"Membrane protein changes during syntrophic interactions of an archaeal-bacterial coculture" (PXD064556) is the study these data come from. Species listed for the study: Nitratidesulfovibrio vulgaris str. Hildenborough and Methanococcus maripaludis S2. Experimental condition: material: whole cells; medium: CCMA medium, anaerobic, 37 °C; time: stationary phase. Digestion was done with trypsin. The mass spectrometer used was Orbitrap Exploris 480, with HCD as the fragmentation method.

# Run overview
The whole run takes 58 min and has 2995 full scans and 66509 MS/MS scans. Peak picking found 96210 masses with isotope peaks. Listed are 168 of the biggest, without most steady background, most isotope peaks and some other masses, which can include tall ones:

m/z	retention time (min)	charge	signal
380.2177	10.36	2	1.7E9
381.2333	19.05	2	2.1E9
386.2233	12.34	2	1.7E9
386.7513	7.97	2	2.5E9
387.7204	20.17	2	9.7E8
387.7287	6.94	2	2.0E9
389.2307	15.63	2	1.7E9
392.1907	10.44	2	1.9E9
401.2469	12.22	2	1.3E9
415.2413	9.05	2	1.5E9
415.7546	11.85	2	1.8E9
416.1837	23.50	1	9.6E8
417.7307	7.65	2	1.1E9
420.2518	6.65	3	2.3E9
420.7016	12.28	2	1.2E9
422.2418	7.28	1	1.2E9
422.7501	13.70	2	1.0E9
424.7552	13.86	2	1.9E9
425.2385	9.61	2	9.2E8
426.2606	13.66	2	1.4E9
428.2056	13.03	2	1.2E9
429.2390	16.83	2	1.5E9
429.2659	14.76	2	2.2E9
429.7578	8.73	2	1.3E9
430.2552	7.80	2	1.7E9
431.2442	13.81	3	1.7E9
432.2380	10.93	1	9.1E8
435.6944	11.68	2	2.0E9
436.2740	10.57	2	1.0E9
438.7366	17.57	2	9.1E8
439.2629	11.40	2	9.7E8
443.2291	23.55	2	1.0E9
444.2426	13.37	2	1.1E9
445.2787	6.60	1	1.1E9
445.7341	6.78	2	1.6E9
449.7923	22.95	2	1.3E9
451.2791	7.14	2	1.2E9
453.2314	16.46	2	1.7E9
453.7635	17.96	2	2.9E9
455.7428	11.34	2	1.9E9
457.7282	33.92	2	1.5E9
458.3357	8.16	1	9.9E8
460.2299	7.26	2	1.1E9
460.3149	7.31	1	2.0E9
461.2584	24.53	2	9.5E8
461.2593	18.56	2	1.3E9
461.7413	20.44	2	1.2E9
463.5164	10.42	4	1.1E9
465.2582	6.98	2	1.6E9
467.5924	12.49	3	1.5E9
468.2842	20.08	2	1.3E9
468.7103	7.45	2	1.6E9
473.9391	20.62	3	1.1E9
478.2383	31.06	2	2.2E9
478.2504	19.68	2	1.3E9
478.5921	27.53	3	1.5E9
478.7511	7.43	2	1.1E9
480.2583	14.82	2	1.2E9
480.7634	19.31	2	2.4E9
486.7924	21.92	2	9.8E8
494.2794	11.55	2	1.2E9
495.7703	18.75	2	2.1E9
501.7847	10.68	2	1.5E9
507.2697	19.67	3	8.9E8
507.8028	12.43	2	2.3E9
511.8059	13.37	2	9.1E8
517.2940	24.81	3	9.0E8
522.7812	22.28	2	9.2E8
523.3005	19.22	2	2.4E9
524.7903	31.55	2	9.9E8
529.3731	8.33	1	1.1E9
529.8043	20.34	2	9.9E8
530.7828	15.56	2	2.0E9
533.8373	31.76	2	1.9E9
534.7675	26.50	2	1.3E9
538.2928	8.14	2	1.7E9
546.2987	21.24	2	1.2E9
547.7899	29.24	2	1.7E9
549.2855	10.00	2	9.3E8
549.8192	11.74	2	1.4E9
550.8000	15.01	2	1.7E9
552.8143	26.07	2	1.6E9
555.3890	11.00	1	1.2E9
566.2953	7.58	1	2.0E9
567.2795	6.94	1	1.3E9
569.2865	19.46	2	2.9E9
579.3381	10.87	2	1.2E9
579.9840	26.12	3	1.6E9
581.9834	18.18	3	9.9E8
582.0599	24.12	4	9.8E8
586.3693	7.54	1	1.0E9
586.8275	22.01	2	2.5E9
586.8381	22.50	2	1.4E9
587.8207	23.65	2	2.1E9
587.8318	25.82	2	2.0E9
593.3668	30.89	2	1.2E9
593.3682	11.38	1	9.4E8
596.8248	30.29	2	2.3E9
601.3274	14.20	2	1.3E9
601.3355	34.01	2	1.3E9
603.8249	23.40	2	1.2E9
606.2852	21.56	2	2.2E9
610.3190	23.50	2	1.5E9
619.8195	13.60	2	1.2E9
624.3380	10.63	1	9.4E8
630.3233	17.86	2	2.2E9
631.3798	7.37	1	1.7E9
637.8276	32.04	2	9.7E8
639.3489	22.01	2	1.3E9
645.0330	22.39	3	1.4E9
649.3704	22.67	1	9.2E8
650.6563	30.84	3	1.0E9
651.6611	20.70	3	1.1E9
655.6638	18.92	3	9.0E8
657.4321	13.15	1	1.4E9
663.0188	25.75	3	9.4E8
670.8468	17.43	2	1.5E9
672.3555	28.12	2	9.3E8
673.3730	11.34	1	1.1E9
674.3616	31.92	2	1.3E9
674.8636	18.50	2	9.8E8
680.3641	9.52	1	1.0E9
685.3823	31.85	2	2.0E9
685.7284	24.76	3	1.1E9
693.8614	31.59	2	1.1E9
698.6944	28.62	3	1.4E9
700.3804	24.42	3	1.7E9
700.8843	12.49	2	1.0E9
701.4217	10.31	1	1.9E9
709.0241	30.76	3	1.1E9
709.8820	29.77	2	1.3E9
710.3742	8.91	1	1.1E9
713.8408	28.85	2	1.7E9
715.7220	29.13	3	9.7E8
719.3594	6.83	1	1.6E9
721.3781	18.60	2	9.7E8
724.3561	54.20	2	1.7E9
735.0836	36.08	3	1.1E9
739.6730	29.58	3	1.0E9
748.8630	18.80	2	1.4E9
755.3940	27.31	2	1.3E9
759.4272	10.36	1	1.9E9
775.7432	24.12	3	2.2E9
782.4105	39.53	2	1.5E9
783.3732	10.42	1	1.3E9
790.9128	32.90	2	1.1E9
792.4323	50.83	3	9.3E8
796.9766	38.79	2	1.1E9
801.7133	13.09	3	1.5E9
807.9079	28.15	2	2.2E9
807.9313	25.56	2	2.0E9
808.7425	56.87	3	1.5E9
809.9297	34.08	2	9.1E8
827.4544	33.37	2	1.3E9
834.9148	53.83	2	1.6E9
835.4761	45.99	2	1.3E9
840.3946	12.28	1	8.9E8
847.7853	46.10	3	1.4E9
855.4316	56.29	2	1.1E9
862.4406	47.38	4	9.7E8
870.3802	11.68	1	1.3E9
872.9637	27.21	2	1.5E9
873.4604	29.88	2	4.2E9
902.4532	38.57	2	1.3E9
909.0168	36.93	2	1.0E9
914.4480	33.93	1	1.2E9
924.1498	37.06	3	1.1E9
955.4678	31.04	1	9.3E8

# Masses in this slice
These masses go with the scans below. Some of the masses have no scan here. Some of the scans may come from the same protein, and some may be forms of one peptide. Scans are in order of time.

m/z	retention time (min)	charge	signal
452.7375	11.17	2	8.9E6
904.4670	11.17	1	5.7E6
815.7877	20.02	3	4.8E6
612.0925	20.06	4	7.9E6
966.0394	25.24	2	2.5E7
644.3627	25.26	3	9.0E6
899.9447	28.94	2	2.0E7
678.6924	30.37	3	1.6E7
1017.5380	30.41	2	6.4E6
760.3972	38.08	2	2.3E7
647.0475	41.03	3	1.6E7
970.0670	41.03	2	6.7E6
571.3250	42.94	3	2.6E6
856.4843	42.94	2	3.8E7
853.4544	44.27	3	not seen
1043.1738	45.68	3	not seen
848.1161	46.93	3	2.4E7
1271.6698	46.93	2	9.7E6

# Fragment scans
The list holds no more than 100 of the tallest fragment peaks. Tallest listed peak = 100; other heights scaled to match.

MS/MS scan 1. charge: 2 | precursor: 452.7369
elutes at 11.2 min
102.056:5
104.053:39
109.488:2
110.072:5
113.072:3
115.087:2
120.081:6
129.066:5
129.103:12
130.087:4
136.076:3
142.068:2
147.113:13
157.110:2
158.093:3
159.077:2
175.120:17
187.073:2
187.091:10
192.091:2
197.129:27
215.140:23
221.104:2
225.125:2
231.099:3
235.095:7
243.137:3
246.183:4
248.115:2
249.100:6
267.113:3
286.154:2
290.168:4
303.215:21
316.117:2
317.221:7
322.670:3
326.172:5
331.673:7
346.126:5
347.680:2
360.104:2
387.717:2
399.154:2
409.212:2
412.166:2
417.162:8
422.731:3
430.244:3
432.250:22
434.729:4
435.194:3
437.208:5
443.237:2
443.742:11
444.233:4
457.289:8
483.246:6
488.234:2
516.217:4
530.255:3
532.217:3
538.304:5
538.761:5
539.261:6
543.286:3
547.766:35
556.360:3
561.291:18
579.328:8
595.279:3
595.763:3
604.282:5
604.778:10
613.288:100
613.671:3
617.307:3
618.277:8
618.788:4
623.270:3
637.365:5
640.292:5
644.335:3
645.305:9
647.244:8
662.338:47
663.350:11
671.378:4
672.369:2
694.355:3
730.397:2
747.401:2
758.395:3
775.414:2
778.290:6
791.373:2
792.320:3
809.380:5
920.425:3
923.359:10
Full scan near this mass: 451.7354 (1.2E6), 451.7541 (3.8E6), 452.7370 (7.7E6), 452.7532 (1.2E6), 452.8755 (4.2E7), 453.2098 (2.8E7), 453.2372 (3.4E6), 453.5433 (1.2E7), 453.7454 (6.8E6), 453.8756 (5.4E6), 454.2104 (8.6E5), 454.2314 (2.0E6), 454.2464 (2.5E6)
Candidate: EITEDAVK 99%
Ion assignments: a1 102.056, y1-H2O 129.103, y1-NH3 130.087, y1 147.113, a2 215.140, b2-H2O 225.125, b2 243.137, y2 246.183, internal EDA 316.117, y3 317.221, y6-H2O++ 322.670, b3-H2O 326.172, y6++ 331.673, internal TED 346.126, internal TEDA 417.162, y4 432.250, y5-H2O 543.286, y5 561.291, y6-H2O 644.335, y6 662.338, y7-NH3 758.395
Probably mixed in: MMERDDFEKR/3 at m/z 452.88, with y1 175.120, y2 303.215, y4 579.328, y5 694.355, b6 778.290, y6 809.380

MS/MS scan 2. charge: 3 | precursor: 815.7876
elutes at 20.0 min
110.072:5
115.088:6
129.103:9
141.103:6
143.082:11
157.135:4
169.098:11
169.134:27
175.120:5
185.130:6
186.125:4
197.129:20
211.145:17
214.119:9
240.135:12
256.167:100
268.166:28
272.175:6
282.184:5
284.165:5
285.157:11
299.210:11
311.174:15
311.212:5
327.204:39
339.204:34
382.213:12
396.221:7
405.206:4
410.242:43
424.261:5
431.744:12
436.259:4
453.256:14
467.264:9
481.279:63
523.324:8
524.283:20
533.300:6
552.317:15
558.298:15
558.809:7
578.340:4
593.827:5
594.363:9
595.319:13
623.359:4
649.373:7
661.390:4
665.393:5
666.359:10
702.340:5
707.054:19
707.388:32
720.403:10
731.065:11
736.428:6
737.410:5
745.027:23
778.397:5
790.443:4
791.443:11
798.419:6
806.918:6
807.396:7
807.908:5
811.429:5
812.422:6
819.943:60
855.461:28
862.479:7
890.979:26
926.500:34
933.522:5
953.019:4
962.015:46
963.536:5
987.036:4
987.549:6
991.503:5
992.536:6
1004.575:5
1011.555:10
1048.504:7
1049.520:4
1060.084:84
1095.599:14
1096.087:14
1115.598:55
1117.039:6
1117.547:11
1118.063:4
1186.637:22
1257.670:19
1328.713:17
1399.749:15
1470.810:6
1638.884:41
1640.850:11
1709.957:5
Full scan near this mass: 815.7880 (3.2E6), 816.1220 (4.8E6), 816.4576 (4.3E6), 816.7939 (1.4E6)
Candidate: AAIAPVAAAAPAAAAAAPVEEKKEEK 99%
Ion assignments: a2 115.088, y1-H2O 129.103, internal AP-CO 141.103, b2 143.082, internal AI-CO 157.135, internal AP 169.098, internal PV-CO 169.134, internal AI 185.130, internal PV 197.129, internal AAA 214.119, internal AAP 240.135, b3 256.167, internal APV 268.166, internal IAP 282.184, internal AAAA 285.157, a4 299.210, internal AAAP 311.174, b4 327.204, internal APVA 339.204, internal PAAAA 382.213, y3 405.206, internal PVAAA 410.242, b5 424.261, internal PVAAAA 481.279, b6 523.324, y4 533.300, y9++ 558.298, y10++ 593.827, b7 594.363, y5 661.390, b8 665.393, b9 736.428, y6 790.443, y16-NH3++ 811.429, y16++ 819.943, y17++ 855.461, y18++ 890.979, y19++ 926.500, y20-H2O++ 953.019, y20++ 962.015, y21++ 1011.555, y22++ 1060.084, y23++ 1095.599, y9 1115.598, y10 1186.637, y11 1257.670, y12 1328.713, y13 1399.749, y16 1638.884

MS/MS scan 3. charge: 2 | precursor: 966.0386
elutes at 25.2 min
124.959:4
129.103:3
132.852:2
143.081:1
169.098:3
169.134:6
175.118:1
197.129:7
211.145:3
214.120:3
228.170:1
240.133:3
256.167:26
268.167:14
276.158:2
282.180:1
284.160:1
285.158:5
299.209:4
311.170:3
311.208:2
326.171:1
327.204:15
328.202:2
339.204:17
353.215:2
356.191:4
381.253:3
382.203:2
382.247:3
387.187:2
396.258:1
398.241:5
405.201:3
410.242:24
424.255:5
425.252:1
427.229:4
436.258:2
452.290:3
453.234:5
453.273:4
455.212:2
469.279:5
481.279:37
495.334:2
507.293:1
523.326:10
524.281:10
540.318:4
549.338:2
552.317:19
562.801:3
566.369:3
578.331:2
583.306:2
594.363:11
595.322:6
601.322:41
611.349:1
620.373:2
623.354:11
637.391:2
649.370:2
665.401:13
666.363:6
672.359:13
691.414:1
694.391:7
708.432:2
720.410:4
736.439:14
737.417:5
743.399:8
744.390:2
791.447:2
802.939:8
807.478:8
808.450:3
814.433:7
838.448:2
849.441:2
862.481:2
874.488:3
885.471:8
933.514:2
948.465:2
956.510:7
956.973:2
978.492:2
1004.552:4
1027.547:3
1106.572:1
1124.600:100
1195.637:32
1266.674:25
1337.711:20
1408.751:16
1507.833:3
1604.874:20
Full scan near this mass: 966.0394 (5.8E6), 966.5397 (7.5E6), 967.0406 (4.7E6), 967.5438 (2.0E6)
Compared with scan 2, this peptide measures about 514.28 Da lighter. The peaks in common include scan 2's b3, b4, b5, b6, b7, b8, b9 and y3. Shifted by that mass: scan 2's y6 to 276.158 (y2 here), y9 to 601.322 (y5 here), y10 to 672.359 (y6 here), y11 to 743.399 (y7 here), y12 to 814.433 (y8 here).
Candidate: AAIAPVAAAAPAAAAAAPVEEK 99%
Ion assignments: y1-H2O 129.103, b2 143.081, internal AP 169.098, internal PV-CO 169.134, internal PV 197.129, internal AAA 214.120, a3 228.170, internal AAP 240.133, b3 256.167, internal APV 268.167, y2 276.158, internal IAP 282.180, internal AAAA 285.158, a4 299.209, internal PVE 326.171, b4 327.204, internal APVA 339.204, internal IAPV 381.253, y3-H2O 387.187, y3 405.201, internal PVAAA 410.242, b5 424.255, internal PVEE 455.212, internal PVAAAA 481.279, a6 495.334, b6 523.326, y12++ 562.801, a7 566.369, y5-H2O 583.306, b7 594.363, y5 601.322, b8 665.401, y6 672.359, b9 736.439, y7 743.399, y18++ 802.939, b10 807.478, y8 814.433, y9 885.471, y10 956.510, y11 1027.547, y12 1124.600, y13 1195.637, y14 1266.674, y15 1337.711, y16 1408.751, y18 1604.874

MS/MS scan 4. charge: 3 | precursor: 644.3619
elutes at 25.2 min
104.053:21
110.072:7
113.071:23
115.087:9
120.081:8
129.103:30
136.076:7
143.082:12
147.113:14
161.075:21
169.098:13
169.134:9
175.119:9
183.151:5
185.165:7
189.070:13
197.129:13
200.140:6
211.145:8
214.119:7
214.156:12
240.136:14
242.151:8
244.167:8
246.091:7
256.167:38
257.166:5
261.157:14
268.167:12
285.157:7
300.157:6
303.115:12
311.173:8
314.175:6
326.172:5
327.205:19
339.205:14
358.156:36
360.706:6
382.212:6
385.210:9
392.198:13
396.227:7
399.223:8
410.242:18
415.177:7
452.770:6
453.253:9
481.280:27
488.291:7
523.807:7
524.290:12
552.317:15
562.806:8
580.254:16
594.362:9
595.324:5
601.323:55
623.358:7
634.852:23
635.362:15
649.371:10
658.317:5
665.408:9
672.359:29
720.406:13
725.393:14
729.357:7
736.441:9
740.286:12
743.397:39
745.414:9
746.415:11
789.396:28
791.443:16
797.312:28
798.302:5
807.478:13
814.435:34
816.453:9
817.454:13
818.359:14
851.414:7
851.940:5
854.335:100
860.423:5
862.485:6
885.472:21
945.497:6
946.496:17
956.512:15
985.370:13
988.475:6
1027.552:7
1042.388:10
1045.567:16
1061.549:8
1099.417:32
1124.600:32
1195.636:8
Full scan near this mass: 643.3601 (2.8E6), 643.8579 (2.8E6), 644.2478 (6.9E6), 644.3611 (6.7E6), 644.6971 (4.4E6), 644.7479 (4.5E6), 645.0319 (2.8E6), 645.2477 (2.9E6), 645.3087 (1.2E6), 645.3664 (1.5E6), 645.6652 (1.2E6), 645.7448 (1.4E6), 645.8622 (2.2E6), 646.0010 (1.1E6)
Same neutral mass as scan 3, in a different charge state and at about the same time. Shared peaks include scan 3's y7, y8, y9, y10, y11, y12, y12++ and y13.
Candidate: AAIAPVAAAAPAAAAAAPVEEK 99%
Ion assignments: a2 115.087, y1-H2O 129.103, b2 143.082, y1 147.113, internal AAA 214.119, internal AAP 240.136, internal VAA 242.151, b3 256.167, internal APV 268.167, internal AAAA 285.157, internal AAAP 311.173, internal PVE 326.172, b4 327.205, internal APVA 339.205, internal PAAAA 382.212, internal PVAAA 410.242, internal PVAAAA 481.280, y12++ 562.806, b7 594.362, y5 601.323, b8 665.408, y6 672.359, y7-H2O 725.393, b9 736.441, y7 743.397, y17-H2O++ 745.414, b10 807.478, y8 814.435, y9 885.472, y10 956.512, y11 1027.552, y12 1124.600, y13 1195.636

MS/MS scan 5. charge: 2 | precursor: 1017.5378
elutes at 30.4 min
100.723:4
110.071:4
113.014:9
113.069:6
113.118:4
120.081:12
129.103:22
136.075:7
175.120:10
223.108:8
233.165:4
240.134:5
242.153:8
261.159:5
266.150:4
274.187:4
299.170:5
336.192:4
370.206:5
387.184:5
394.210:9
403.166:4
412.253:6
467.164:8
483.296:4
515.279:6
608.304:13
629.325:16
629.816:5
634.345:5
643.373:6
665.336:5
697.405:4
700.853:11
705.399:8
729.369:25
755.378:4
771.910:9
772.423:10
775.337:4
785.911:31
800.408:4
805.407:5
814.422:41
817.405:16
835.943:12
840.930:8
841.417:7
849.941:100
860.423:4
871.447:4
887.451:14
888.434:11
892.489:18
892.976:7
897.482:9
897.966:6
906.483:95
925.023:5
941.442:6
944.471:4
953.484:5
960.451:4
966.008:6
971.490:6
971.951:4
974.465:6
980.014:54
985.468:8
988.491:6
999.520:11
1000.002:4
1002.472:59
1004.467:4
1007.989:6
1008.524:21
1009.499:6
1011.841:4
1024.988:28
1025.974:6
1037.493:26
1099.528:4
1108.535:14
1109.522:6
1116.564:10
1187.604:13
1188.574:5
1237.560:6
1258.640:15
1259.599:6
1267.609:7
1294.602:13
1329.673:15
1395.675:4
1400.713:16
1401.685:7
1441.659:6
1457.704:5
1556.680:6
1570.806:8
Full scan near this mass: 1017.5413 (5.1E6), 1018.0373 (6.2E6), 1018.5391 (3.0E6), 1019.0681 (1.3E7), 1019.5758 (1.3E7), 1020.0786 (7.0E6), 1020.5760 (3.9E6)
Candidate: KEEKKEDTGAAAAAGLGALFG 99%
Ion assignments: imm F 120.081, y2 223.108, internal LF-CO 233.165, b2-H2O 240.134, internal AGL 242.153, internal LF 261.159, internal AGLG 299.170, y3 336.192, b3 387.184, b4 515.279, b12++ 629.816, y7 634.345, b5 643.373, b13++ 665.336, b14++ 700.853, y8 705.399, b15++ 729.369, b6-NH3 755.378, b6 772.423, b16++ 785.911, b17-H2O++ 805.407, b17++ 814.422, b18-H2O++ 840.930, b18-NH3++ 841.417, b18++ 849.941, b7 887.451, b19-H2O++ 897.482, b19-NH3++ 897.966, b19++ 906.483, y20-H2O++ 944.471, y20++ 953.484, b20-NH3++ 971.490, b20++ 980.014, b8 988.491, prec-H2O++ 1008.524, b10-NH3 1099.528, b10 1116.564, b11 1187.604, b12 1258.640, b13 1329.673, b14 1400.713, b15 1457.704, b16 1570.806

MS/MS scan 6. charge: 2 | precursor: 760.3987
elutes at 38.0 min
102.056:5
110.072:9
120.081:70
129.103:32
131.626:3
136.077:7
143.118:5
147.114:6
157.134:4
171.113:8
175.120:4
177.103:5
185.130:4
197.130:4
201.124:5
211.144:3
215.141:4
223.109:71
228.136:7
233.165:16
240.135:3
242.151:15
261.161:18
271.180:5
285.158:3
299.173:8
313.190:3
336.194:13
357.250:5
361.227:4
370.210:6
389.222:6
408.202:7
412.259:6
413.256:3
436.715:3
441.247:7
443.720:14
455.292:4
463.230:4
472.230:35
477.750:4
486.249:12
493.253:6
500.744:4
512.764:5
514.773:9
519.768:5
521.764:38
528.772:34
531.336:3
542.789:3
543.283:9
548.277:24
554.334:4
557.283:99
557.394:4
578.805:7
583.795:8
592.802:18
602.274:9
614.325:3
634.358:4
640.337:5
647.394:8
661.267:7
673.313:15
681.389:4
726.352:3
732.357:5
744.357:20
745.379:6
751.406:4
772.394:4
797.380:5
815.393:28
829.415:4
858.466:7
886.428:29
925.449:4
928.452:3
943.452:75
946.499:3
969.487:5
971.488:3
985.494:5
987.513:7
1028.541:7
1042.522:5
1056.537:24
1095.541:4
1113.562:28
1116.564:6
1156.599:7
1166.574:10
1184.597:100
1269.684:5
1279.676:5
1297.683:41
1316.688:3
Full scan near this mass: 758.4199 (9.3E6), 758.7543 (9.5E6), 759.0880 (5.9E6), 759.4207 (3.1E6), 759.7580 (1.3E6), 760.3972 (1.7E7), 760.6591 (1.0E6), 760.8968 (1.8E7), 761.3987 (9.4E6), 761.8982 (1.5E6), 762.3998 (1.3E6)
Relative to scan 5, the neutral mass is about 514.28 Da lighter. Shared peaks include scan 5's y2, y3 and y7. Moved by the same mass, divided by the ion's charge: scan 5's b11 to 673.313 (b7 here), b12 to 744.357 (b8 here), b13 to 815.393 (b9 here), b13++ to 408.202 (b9++ here), b14 to 886.428 (b10 here).
Candidate: KEDTGAAAAAGLGALFG 99%
Ion assignments: imm E 102.056, imm F 120.081, internal GL-CO 143.118, internal AL-CO 157.134, internal GL 171.113, internal AL 185.130, y2 223.109, internal GLG 228.136, internal LF-CO 233.165, b2-H2O 240.135, internal AGL 242.151, internal LF 261.161, internal AAAA 285.158, internal AGLG 299.173, internal AAGL 313.190, y3 336.194, y4-H2O 389.222, b9++ 408.202, b10++ 443.720, b11++ 472.230, b12-H2O++ 519.768, b12++ 528.772, b13-H2O++ 548.277, b13++ 557.283, b14-H2O++ 583.795, b14++ 592.802, y7 634.358, b15-H2O++ 640.337, b7 673.313, b8-H2O 726.352, b8 744.357, b9-H2O 797.380, b9 815.393, b10 886.428, b11-H2O 925.449, b11 943.452, a12 1028.541, b12 1056.537, b13-H2O 1095.541, b13 1113.562, a14 1156.599, b14 1184.597, a15 1269.684, b15-H2O 1279.676, b15 1297.683

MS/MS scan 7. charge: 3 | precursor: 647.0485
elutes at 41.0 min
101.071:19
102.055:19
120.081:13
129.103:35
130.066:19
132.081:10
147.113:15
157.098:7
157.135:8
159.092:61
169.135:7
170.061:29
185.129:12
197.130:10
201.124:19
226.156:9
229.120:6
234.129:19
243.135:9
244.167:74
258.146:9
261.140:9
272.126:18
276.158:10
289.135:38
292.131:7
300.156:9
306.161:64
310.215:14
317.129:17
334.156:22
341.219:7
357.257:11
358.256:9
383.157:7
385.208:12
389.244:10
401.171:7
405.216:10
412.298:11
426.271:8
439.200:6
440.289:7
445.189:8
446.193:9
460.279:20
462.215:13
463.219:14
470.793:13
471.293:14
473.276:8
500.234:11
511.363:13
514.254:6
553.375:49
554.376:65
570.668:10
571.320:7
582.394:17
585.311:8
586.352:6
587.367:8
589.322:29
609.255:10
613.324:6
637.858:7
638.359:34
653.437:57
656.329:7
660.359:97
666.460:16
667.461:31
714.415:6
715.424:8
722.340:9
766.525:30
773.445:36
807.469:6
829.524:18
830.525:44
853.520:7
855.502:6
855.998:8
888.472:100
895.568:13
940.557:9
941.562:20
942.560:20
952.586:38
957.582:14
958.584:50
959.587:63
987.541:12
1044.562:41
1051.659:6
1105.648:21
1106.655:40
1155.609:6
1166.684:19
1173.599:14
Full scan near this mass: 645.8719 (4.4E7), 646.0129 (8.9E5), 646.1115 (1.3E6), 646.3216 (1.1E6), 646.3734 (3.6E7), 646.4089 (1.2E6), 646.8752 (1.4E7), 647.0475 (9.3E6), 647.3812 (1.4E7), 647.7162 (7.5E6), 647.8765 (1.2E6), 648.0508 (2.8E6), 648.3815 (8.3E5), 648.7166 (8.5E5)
Candidate: VKALVAALEGVDIAEAIEK 99%
Ion assignments: imm E 102.055, y1-H2O 129.103, y1 147.113, y2-H2O 258.146, internal GVD 272.126, y2 276.158, internal LEG 300.156, internal AALE 385.208, y3 389.244, internal EGVD 401.171, b4 412.298, y4 460.279, b5 511.363, y17+++ 571.320, b6 582.394, y5 589.322, b7 653.437, y6 660.359, b8 766.525, y7 773.445, y8 888.472, b9 895.568, b10 952.586, y9 987.541, y10 1044.562, b11 1051.659, b12 1166.684, y11 1173.599

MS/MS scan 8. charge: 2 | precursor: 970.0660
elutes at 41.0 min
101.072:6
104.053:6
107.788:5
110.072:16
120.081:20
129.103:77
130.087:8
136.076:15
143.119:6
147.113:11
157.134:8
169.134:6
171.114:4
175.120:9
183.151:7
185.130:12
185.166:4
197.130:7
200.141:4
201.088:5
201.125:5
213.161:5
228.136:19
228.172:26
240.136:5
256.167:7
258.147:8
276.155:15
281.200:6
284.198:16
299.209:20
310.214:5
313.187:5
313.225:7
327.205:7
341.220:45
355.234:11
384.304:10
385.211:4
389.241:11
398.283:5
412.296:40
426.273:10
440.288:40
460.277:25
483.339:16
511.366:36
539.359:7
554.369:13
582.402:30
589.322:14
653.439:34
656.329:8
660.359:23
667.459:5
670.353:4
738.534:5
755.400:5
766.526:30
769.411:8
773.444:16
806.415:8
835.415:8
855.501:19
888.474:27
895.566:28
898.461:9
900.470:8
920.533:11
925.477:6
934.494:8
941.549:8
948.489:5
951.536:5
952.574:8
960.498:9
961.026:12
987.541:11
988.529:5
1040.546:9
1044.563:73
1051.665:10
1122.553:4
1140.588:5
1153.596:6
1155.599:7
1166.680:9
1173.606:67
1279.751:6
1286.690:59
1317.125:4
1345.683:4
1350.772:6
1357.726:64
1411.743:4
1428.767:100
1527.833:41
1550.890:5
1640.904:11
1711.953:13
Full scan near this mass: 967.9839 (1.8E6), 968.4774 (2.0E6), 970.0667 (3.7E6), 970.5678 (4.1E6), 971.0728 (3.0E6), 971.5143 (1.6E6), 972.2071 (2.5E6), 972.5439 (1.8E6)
The same neutral mass as scan 7, at another charge and at about the same time. Shared peaks include scan 7's y4, y5, y6, y7, y8, y9, y10 and y11.
Candidate: VKALVAALEGVDIAEAIEK 99%
Ion assignments: y1-H2O 129.103, y1-NH3 130.087, internal VA-CO 143.119, y1 147.113, internal AL-CO 157.134, internal VA 171.114, internal AL 185.130, internal LV-CO 185.166, internal KA 200.141, internal AE 201.088, internal LV 213.161, b2 228.172, internal AAL 256.167, y2-H2O 258.147, y2 276.155, b3-H2O 281.200, internal ALV 284.198, b3 299.209, internal KAL 313.225, internal ALVA 355.234, internal AALE 385.211, y3 389.241, b4 412.296, y4 460.277, b5 511.366, b6 582.402, y5 589.322, b7 653.439, y6 660.359, y13-H2O++ 670.353, b8 766.526, y7 773.444, y8 888.474, b9 895.566, y18++ 920.533, b10 952.574, y9 987.541, y10 1044.563, b11 1051.665, y11-H2O 1155.599, b12 1166.680, y11 1173.606, b13 1279.751, y12 1286.690, y13 1357.726, y14-NH3 1411.743, y14 1428.767, y15 1527.833, b16 1550.890, y16 1640.904, y17 1711.953

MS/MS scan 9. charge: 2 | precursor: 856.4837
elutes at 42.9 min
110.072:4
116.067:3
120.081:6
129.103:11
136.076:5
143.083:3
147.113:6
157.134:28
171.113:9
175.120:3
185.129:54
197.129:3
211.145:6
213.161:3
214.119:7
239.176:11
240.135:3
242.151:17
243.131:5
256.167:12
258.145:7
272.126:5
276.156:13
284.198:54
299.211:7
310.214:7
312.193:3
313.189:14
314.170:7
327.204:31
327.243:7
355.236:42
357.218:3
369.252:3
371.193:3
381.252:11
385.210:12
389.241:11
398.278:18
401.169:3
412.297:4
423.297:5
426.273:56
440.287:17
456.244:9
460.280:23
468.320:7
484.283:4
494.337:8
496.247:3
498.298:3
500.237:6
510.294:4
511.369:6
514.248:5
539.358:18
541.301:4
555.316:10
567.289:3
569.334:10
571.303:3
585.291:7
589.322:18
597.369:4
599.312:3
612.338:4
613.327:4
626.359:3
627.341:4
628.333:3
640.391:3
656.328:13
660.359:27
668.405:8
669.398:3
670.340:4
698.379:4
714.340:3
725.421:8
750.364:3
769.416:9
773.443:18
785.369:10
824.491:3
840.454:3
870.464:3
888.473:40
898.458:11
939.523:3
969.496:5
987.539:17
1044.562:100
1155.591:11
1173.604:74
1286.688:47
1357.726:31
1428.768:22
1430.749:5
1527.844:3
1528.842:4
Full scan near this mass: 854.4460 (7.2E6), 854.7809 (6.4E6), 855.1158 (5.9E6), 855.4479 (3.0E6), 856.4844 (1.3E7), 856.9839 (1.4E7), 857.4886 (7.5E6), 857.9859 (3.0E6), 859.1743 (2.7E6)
Against scan 8, this peptide measures about 227.16 Da lighter. Shared peaks include that scan's y8, y9, y10, y11, y12, y13, y14 and y15. Moved by the same mass: scan 8's b4 to 185.129 (b2 here), b5 to 284.198 (b3 here), b6 to 355.236 (b4 here), b7 to 426.273 (b5 here), b8 to 539.358 (b6 here).
Candidate: ALVAALEGVDIAEAIEK 99%
Ion assignments: y1-H2O 129.103, internal AA 143.083, y1 147.113, a2 157.134, internal VA 171.113, b2 185.129, internal LV 213.161, internal VAA 242.151, internal AAL 256.167, y2-H2O 258.145, internal GVD 272.126, y2 276.156, b3 284.198, internal ALE 314.170, a4 327.243, b4 355.236, internal ALEG 371.193, internal AALE 385.210, y3 389.241, a5 398.278, internal EGVD 401.169, b5 426.273, y4 460.280, b6 539.358, y5 589.322, y6 660.359, b7 668.405, b8 725.421, y7 773.443, b9 824.491, y8-H2O 870.464, y8 888.473, b10 939.523, y9 987.539, y10 1044.562, y11-H2O 1155.591, y11 1173.604, y12 1286.688, y13 1357.726, y14 1428.768, y15 1527.844, y15 isotope 1528.842

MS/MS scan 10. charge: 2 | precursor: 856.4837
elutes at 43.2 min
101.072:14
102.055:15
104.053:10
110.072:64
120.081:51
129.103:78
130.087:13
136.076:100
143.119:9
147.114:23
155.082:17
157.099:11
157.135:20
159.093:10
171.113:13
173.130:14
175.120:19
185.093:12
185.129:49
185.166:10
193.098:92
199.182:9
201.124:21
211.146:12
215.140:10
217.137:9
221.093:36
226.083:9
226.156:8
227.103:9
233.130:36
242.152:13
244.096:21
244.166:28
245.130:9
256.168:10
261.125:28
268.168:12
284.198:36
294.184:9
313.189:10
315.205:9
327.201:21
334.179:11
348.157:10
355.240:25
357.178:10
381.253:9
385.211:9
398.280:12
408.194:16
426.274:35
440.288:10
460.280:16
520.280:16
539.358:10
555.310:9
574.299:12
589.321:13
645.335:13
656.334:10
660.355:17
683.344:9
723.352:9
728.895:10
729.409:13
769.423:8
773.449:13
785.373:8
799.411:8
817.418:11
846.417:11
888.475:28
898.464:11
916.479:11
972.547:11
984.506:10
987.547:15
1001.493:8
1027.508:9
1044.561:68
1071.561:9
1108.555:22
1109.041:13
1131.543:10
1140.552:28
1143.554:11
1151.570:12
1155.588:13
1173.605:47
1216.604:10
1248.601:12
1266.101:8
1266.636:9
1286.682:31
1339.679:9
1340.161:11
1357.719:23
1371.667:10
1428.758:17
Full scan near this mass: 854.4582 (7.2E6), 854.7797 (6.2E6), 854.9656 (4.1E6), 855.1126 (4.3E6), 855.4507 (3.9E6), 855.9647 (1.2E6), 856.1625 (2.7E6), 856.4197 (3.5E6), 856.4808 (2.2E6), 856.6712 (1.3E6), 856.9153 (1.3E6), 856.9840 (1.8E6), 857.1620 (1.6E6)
Same precursor as scan 9 and at about the same time. Shared peaks include scan 9's y7, y8, y9, y10, y11, y12, y13 and y14.
Candidate: ALVAALEGVDIAEAIEK 99%
Ion assignments: imm E 102.055, y1-H2O 129.103, y1-NH3 130.087, y1 147.114, a2 157.135, b2 185.129, internal VAA 242.152, internal AAL 256.168, b3 284.198, b4 355.240, internal AALE 385.211, a5 398.280, b5 426.274, y4 460.280, b6 539.358, y5 589.321, y6 660.355, y7 773.449, y8 888.475, y9 987.547, y10 1044.561, y11-H2O 1155.588, y11 1173.605, y12 1286.682, y13 1357.719, y14 1428.758

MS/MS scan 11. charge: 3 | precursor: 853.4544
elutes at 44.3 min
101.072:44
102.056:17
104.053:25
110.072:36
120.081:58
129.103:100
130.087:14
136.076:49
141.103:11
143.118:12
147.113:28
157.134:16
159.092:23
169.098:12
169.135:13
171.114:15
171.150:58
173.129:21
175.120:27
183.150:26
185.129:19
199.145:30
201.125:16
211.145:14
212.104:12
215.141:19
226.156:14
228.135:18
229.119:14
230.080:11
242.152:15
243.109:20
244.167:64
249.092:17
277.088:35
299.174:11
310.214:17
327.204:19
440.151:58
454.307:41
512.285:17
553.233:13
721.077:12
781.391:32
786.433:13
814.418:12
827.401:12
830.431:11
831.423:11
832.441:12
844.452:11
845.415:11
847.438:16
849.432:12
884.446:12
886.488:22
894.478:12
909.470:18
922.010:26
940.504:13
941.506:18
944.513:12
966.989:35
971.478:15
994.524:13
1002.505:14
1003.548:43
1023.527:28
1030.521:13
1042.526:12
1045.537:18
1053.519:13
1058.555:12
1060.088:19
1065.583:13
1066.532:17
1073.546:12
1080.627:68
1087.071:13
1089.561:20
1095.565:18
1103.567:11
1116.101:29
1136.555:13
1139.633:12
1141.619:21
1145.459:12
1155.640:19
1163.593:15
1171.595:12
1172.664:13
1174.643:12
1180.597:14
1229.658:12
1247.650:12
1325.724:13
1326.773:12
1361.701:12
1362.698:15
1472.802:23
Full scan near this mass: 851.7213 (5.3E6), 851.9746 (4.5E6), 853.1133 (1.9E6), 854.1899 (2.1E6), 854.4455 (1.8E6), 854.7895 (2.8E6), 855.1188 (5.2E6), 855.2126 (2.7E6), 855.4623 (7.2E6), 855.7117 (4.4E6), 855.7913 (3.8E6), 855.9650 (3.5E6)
Candidate: VVQNAIDDM[+15.9949]VFAVEEGKEIPLPK picked at isotope +1 90%
Ion assignments: imm Q 101.072, imm E 102.056, imm M 104.053, imm F 120.081, y1-H2O 129.103, y1-NH3 130.087, y1 147.113, a2 171.150, b2 199.145, y2-H2O 226.156, y2 244.167, internal NAI 299.174, b3 327.204, y4 454.307, b5 512.285, prec-NH3+++ 847.438, y16++ 909.470, y17++ 966.989, y18++ 1023.527, y10 1139.633, y21-NH3++ 1171.595

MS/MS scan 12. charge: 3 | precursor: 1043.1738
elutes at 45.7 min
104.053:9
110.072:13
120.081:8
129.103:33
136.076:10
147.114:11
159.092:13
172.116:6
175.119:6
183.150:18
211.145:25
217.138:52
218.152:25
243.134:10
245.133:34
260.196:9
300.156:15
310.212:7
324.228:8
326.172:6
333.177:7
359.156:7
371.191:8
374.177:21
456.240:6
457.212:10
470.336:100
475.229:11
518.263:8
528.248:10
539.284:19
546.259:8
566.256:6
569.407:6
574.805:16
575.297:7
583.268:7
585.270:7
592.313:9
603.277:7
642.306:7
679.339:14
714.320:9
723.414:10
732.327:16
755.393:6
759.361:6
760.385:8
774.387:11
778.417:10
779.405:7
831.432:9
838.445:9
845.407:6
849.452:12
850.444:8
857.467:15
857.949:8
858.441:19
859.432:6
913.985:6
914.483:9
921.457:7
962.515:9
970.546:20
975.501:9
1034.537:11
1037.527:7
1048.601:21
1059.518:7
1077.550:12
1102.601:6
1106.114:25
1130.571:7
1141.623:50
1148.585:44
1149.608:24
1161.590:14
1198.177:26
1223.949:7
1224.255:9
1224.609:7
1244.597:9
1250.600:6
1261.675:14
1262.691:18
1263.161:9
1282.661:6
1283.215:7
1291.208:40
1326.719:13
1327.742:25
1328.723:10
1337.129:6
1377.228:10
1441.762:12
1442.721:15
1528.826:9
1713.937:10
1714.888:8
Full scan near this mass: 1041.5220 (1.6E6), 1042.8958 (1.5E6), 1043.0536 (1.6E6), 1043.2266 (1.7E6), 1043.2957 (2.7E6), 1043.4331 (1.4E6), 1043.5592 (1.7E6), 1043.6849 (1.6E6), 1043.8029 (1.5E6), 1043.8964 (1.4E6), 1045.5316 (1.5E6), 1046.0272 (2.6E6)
Candidate: no confident match
Some peaks fit a peptide that may have been co-isolated: MLETAGEIADGVLINASNPKDFEAAVPLIK/3 at m/z 1042.89, with y1 147.114, b2 245.133, y2 260.196, b3 374.177, y4 470.336, b5 546.259, b6 603.277, b7 732.327, b8 845.407

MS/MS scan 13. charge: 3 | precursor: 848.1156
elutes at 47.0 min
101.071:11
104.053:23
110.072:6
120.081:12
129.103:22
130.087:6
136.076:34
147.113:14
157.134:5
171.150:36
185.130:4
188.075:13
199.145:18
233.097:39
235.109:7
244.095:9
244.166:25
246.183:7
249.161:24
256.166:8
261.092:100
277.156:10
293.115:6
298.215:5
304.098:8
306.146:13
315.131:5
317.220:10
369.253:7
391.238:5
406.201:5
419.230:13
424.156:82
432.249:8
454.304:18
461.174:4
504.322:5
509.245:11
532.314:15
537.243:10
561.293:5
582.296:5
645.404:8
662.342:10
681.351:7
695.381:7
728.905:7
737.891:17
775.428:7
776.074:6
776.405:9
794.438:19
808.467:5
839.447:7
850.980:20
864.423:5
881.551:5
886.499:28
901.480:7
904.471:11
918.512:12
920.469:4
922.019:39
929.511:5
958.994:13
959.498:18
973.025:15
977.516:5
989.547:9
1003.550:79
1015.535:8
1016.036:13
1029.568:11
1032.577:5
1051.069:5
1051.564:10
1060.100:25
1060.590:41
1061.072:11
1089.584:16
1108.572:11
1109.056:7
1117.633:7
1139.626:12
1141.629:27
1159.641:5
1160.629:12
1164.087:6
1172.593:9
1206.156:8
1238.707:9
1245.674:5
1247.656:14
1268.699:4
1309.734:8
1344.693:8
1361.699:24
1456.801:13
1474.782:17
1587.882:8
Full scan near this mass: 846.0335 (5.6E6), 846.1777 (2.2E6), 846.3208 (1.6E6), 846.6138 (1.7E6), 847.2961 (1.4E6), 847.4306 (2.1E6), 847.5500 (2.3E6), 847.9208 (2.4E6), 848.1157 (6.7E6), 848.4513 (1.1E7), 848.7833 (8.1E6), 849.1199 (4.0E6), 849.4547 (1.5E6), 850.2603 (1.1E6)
Compared with scan 1, this peptide measures about 1637.87 Da heavier. The peaks in common include that scan's y1, y2, y3, y4, y5 and y6.
Candidate: MEYIYAALLLNSAGKEITEDAVK 99%
Ion assignments: imm M 104.053, y1-H2O 129.103, y1-NH3 130.087, imm Y 136.076, y1 147.113, internal AL-CO 157.134, internal AL 185.130, a2 233.097, internal YA 235.109, y2 246.183, internal YI-CO 249.161, internal AAL 256.166, b2 261.092, internal YI 277.156, internal EY 293.115, internal ALL 298.215, internal YAA 306.146, y3 317.220, internal AALL 369.253, internal EYI 406.201, internal IYAA 419.230, b3 424.156, y4 432.249, internal LLLN 454.304, a4 509.245, b4 537.243, y5 561.293, y6 662.342, y13++ 681.351, y14++ 737.891, y7 775.428, y15++ 794.438, y16++ 850.980, y17++ 886.499, y8 904.471, y18++ 922.019, y19++ 1003.550, y9-NH3 1015.535, y9 1032.577, y20-NH3++ 1051.564, y20++ 1060.100, y10 1089.584, y21++ 1141.629, y11 1160.629, y22++ 1206.156, y12 1247.656, y13-NH3 1344.693, y13 1361.699, y14 1474.782, y15 1587.882
Probably mixed in: DMGMTVAAGMAIQVTAK/2 at m/z 847.93, with b3 304.098, y9 918.512, y10 989.547, y11 1060.590

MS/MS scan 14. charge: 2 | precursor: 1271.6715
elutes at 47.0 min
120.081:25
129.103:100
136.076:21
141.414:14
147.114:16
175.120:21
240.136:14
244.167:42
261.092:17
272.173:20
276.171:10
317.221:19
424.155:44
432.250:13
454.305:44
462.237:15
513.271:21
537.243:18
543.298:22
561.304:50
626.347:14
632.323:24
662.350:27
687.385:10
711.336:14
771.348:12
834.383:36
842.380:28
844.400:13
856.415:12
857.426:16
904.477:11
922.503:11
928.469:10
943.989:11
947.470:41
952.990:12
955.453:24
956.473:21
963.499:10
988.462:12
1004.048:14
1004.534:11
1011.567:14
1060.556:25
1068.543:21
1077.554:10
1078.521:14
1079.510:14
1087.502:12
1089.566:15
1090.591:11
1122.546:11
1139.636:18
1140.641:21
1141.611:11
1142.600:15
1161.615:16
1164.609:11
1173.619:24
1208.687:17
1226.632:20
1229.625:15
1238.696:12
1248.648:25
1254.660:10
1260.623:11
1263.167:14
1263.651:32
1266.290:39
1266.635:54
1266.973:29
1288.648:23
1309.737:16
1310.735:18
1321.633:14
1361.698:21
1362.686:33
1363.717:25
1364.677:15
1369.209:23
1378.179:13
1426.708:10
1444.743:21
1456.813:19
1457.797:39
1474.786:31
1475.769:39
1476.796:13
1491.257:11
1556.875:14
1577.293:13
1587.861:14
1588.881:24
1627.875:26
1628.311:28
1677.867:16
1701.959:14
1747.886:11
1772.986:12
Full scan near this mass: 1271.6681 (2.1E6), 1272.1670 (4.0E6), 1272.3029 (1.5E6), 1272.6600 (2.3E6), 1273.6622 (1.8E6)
The same neutral mass as scan 13, in a different charge state and at about the same time. The peaks in common include scan 13's y4, y6, y8, y10, y13, y14, y15 and y21++.
Candidate: MEYIYAALLLNSAGKEITEDAVK 99%
Ion assignments: y1-H2O 129.103, imm Y 136.076, y1 147.114, b2 261.092, y3 317.221, b3 424.155, y4 432.250, b4 537.243, y6 662.350, b6 771.348, b7 842.380, y8 904.477, b8 955.453, b9 1068.543, y10 1089.566, y21++ 1141.611, y11-H2O 1142.600, y12-H2O 1229.625, prec-NH3++ 1263.167, y13 1361.698, b12-H2O 1364.677, y14 1474.786, y15 1587.861

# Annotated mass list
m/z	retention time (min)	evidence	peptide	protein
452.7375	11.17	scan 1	EITEDAVK	Large ribosomal subunit protein P1 (Q6M0L2)
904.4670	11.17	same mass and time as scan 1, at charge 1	EITEDAVK	Large ribosomal subunit protein P1 (Q6M0L2)
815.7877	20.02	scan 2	AAIAPVAAAAPAAAAAAPVEEKKEEK	Large ribosomal subunit protein P1 (Q6M0L2)
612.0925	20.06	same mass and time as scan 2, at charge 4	AAIAPVAAAAPAAAAAAPVEEKKEEK	Large ribosomal subunit protein P1 (Q6M0L2)
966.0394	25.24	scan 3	AAIAPVAAAAPAAAAAAPVEEK	Large ribosomal subunit protein P1 (Q6M0L2)
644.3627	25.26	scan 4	AAIAPVAAAAPAAAAAAPVEEK	Large ribosomal subunit protein P1 (Q6M0L2)
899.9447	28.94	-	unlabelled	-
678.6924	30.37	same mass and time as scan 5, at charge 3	KEEKKEDTGAAAAAGLGALFG	Large ribosomal subunit protein P1 (Q6M0L2)
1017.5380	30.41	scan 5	KEEKKEDTGAAAAAGLGALFG	Large ribosomal subunit protein P1 (Q6M0L2)
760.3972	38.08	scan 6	KEDTGAAAAAGLGALFG	Large ribosomal subunit protein P1 (Q6M0L2)
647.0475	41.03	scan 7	VKALVAALEGVDIAEAIEK	Large ribosomal subunit protein P1 (Q6M0L2)
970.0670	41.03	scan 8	VKALVAALEGVDIAEAIEK	Large ribosomal subunit protein P1 (Q6M0L2)
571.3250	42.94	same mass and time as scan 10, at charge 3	ALVAALEGVDIAEAIEK	Large ribosomal subunit protein P1 (Q6M0L2)
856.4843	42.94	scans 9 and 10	ALVAALEGVDIAEAIEK	Large ribosomal subunit protein P1 (Q6M0L2)
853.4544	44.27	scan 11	VVQNAIDDM[+15.9949]VFAVEEGKEIPLPK picked at isotope +1	mtd
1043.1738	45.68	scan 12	unlabelled	-
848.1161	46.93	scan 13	MEYIYAALLLNSAGKEITEDAVK	Large ribosomal subunit protein P1 (Q6M0L2)
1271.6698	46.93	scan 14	MEYIYAALLLNSAGKEITEDAVK	Large ribosomal subunit protein P1 (Q6M0L2)

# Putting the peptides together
- Scans 1, 2, 3, 4, 5, 6, 7, 8, 9, 10, 13 and 14: 8 peptides of Large ribosomal subunit protein P1 (P1, Q6M0L2, Methanococcus maripaludis). These scans cover residues 1-23 and 38-99 of its 99 residues.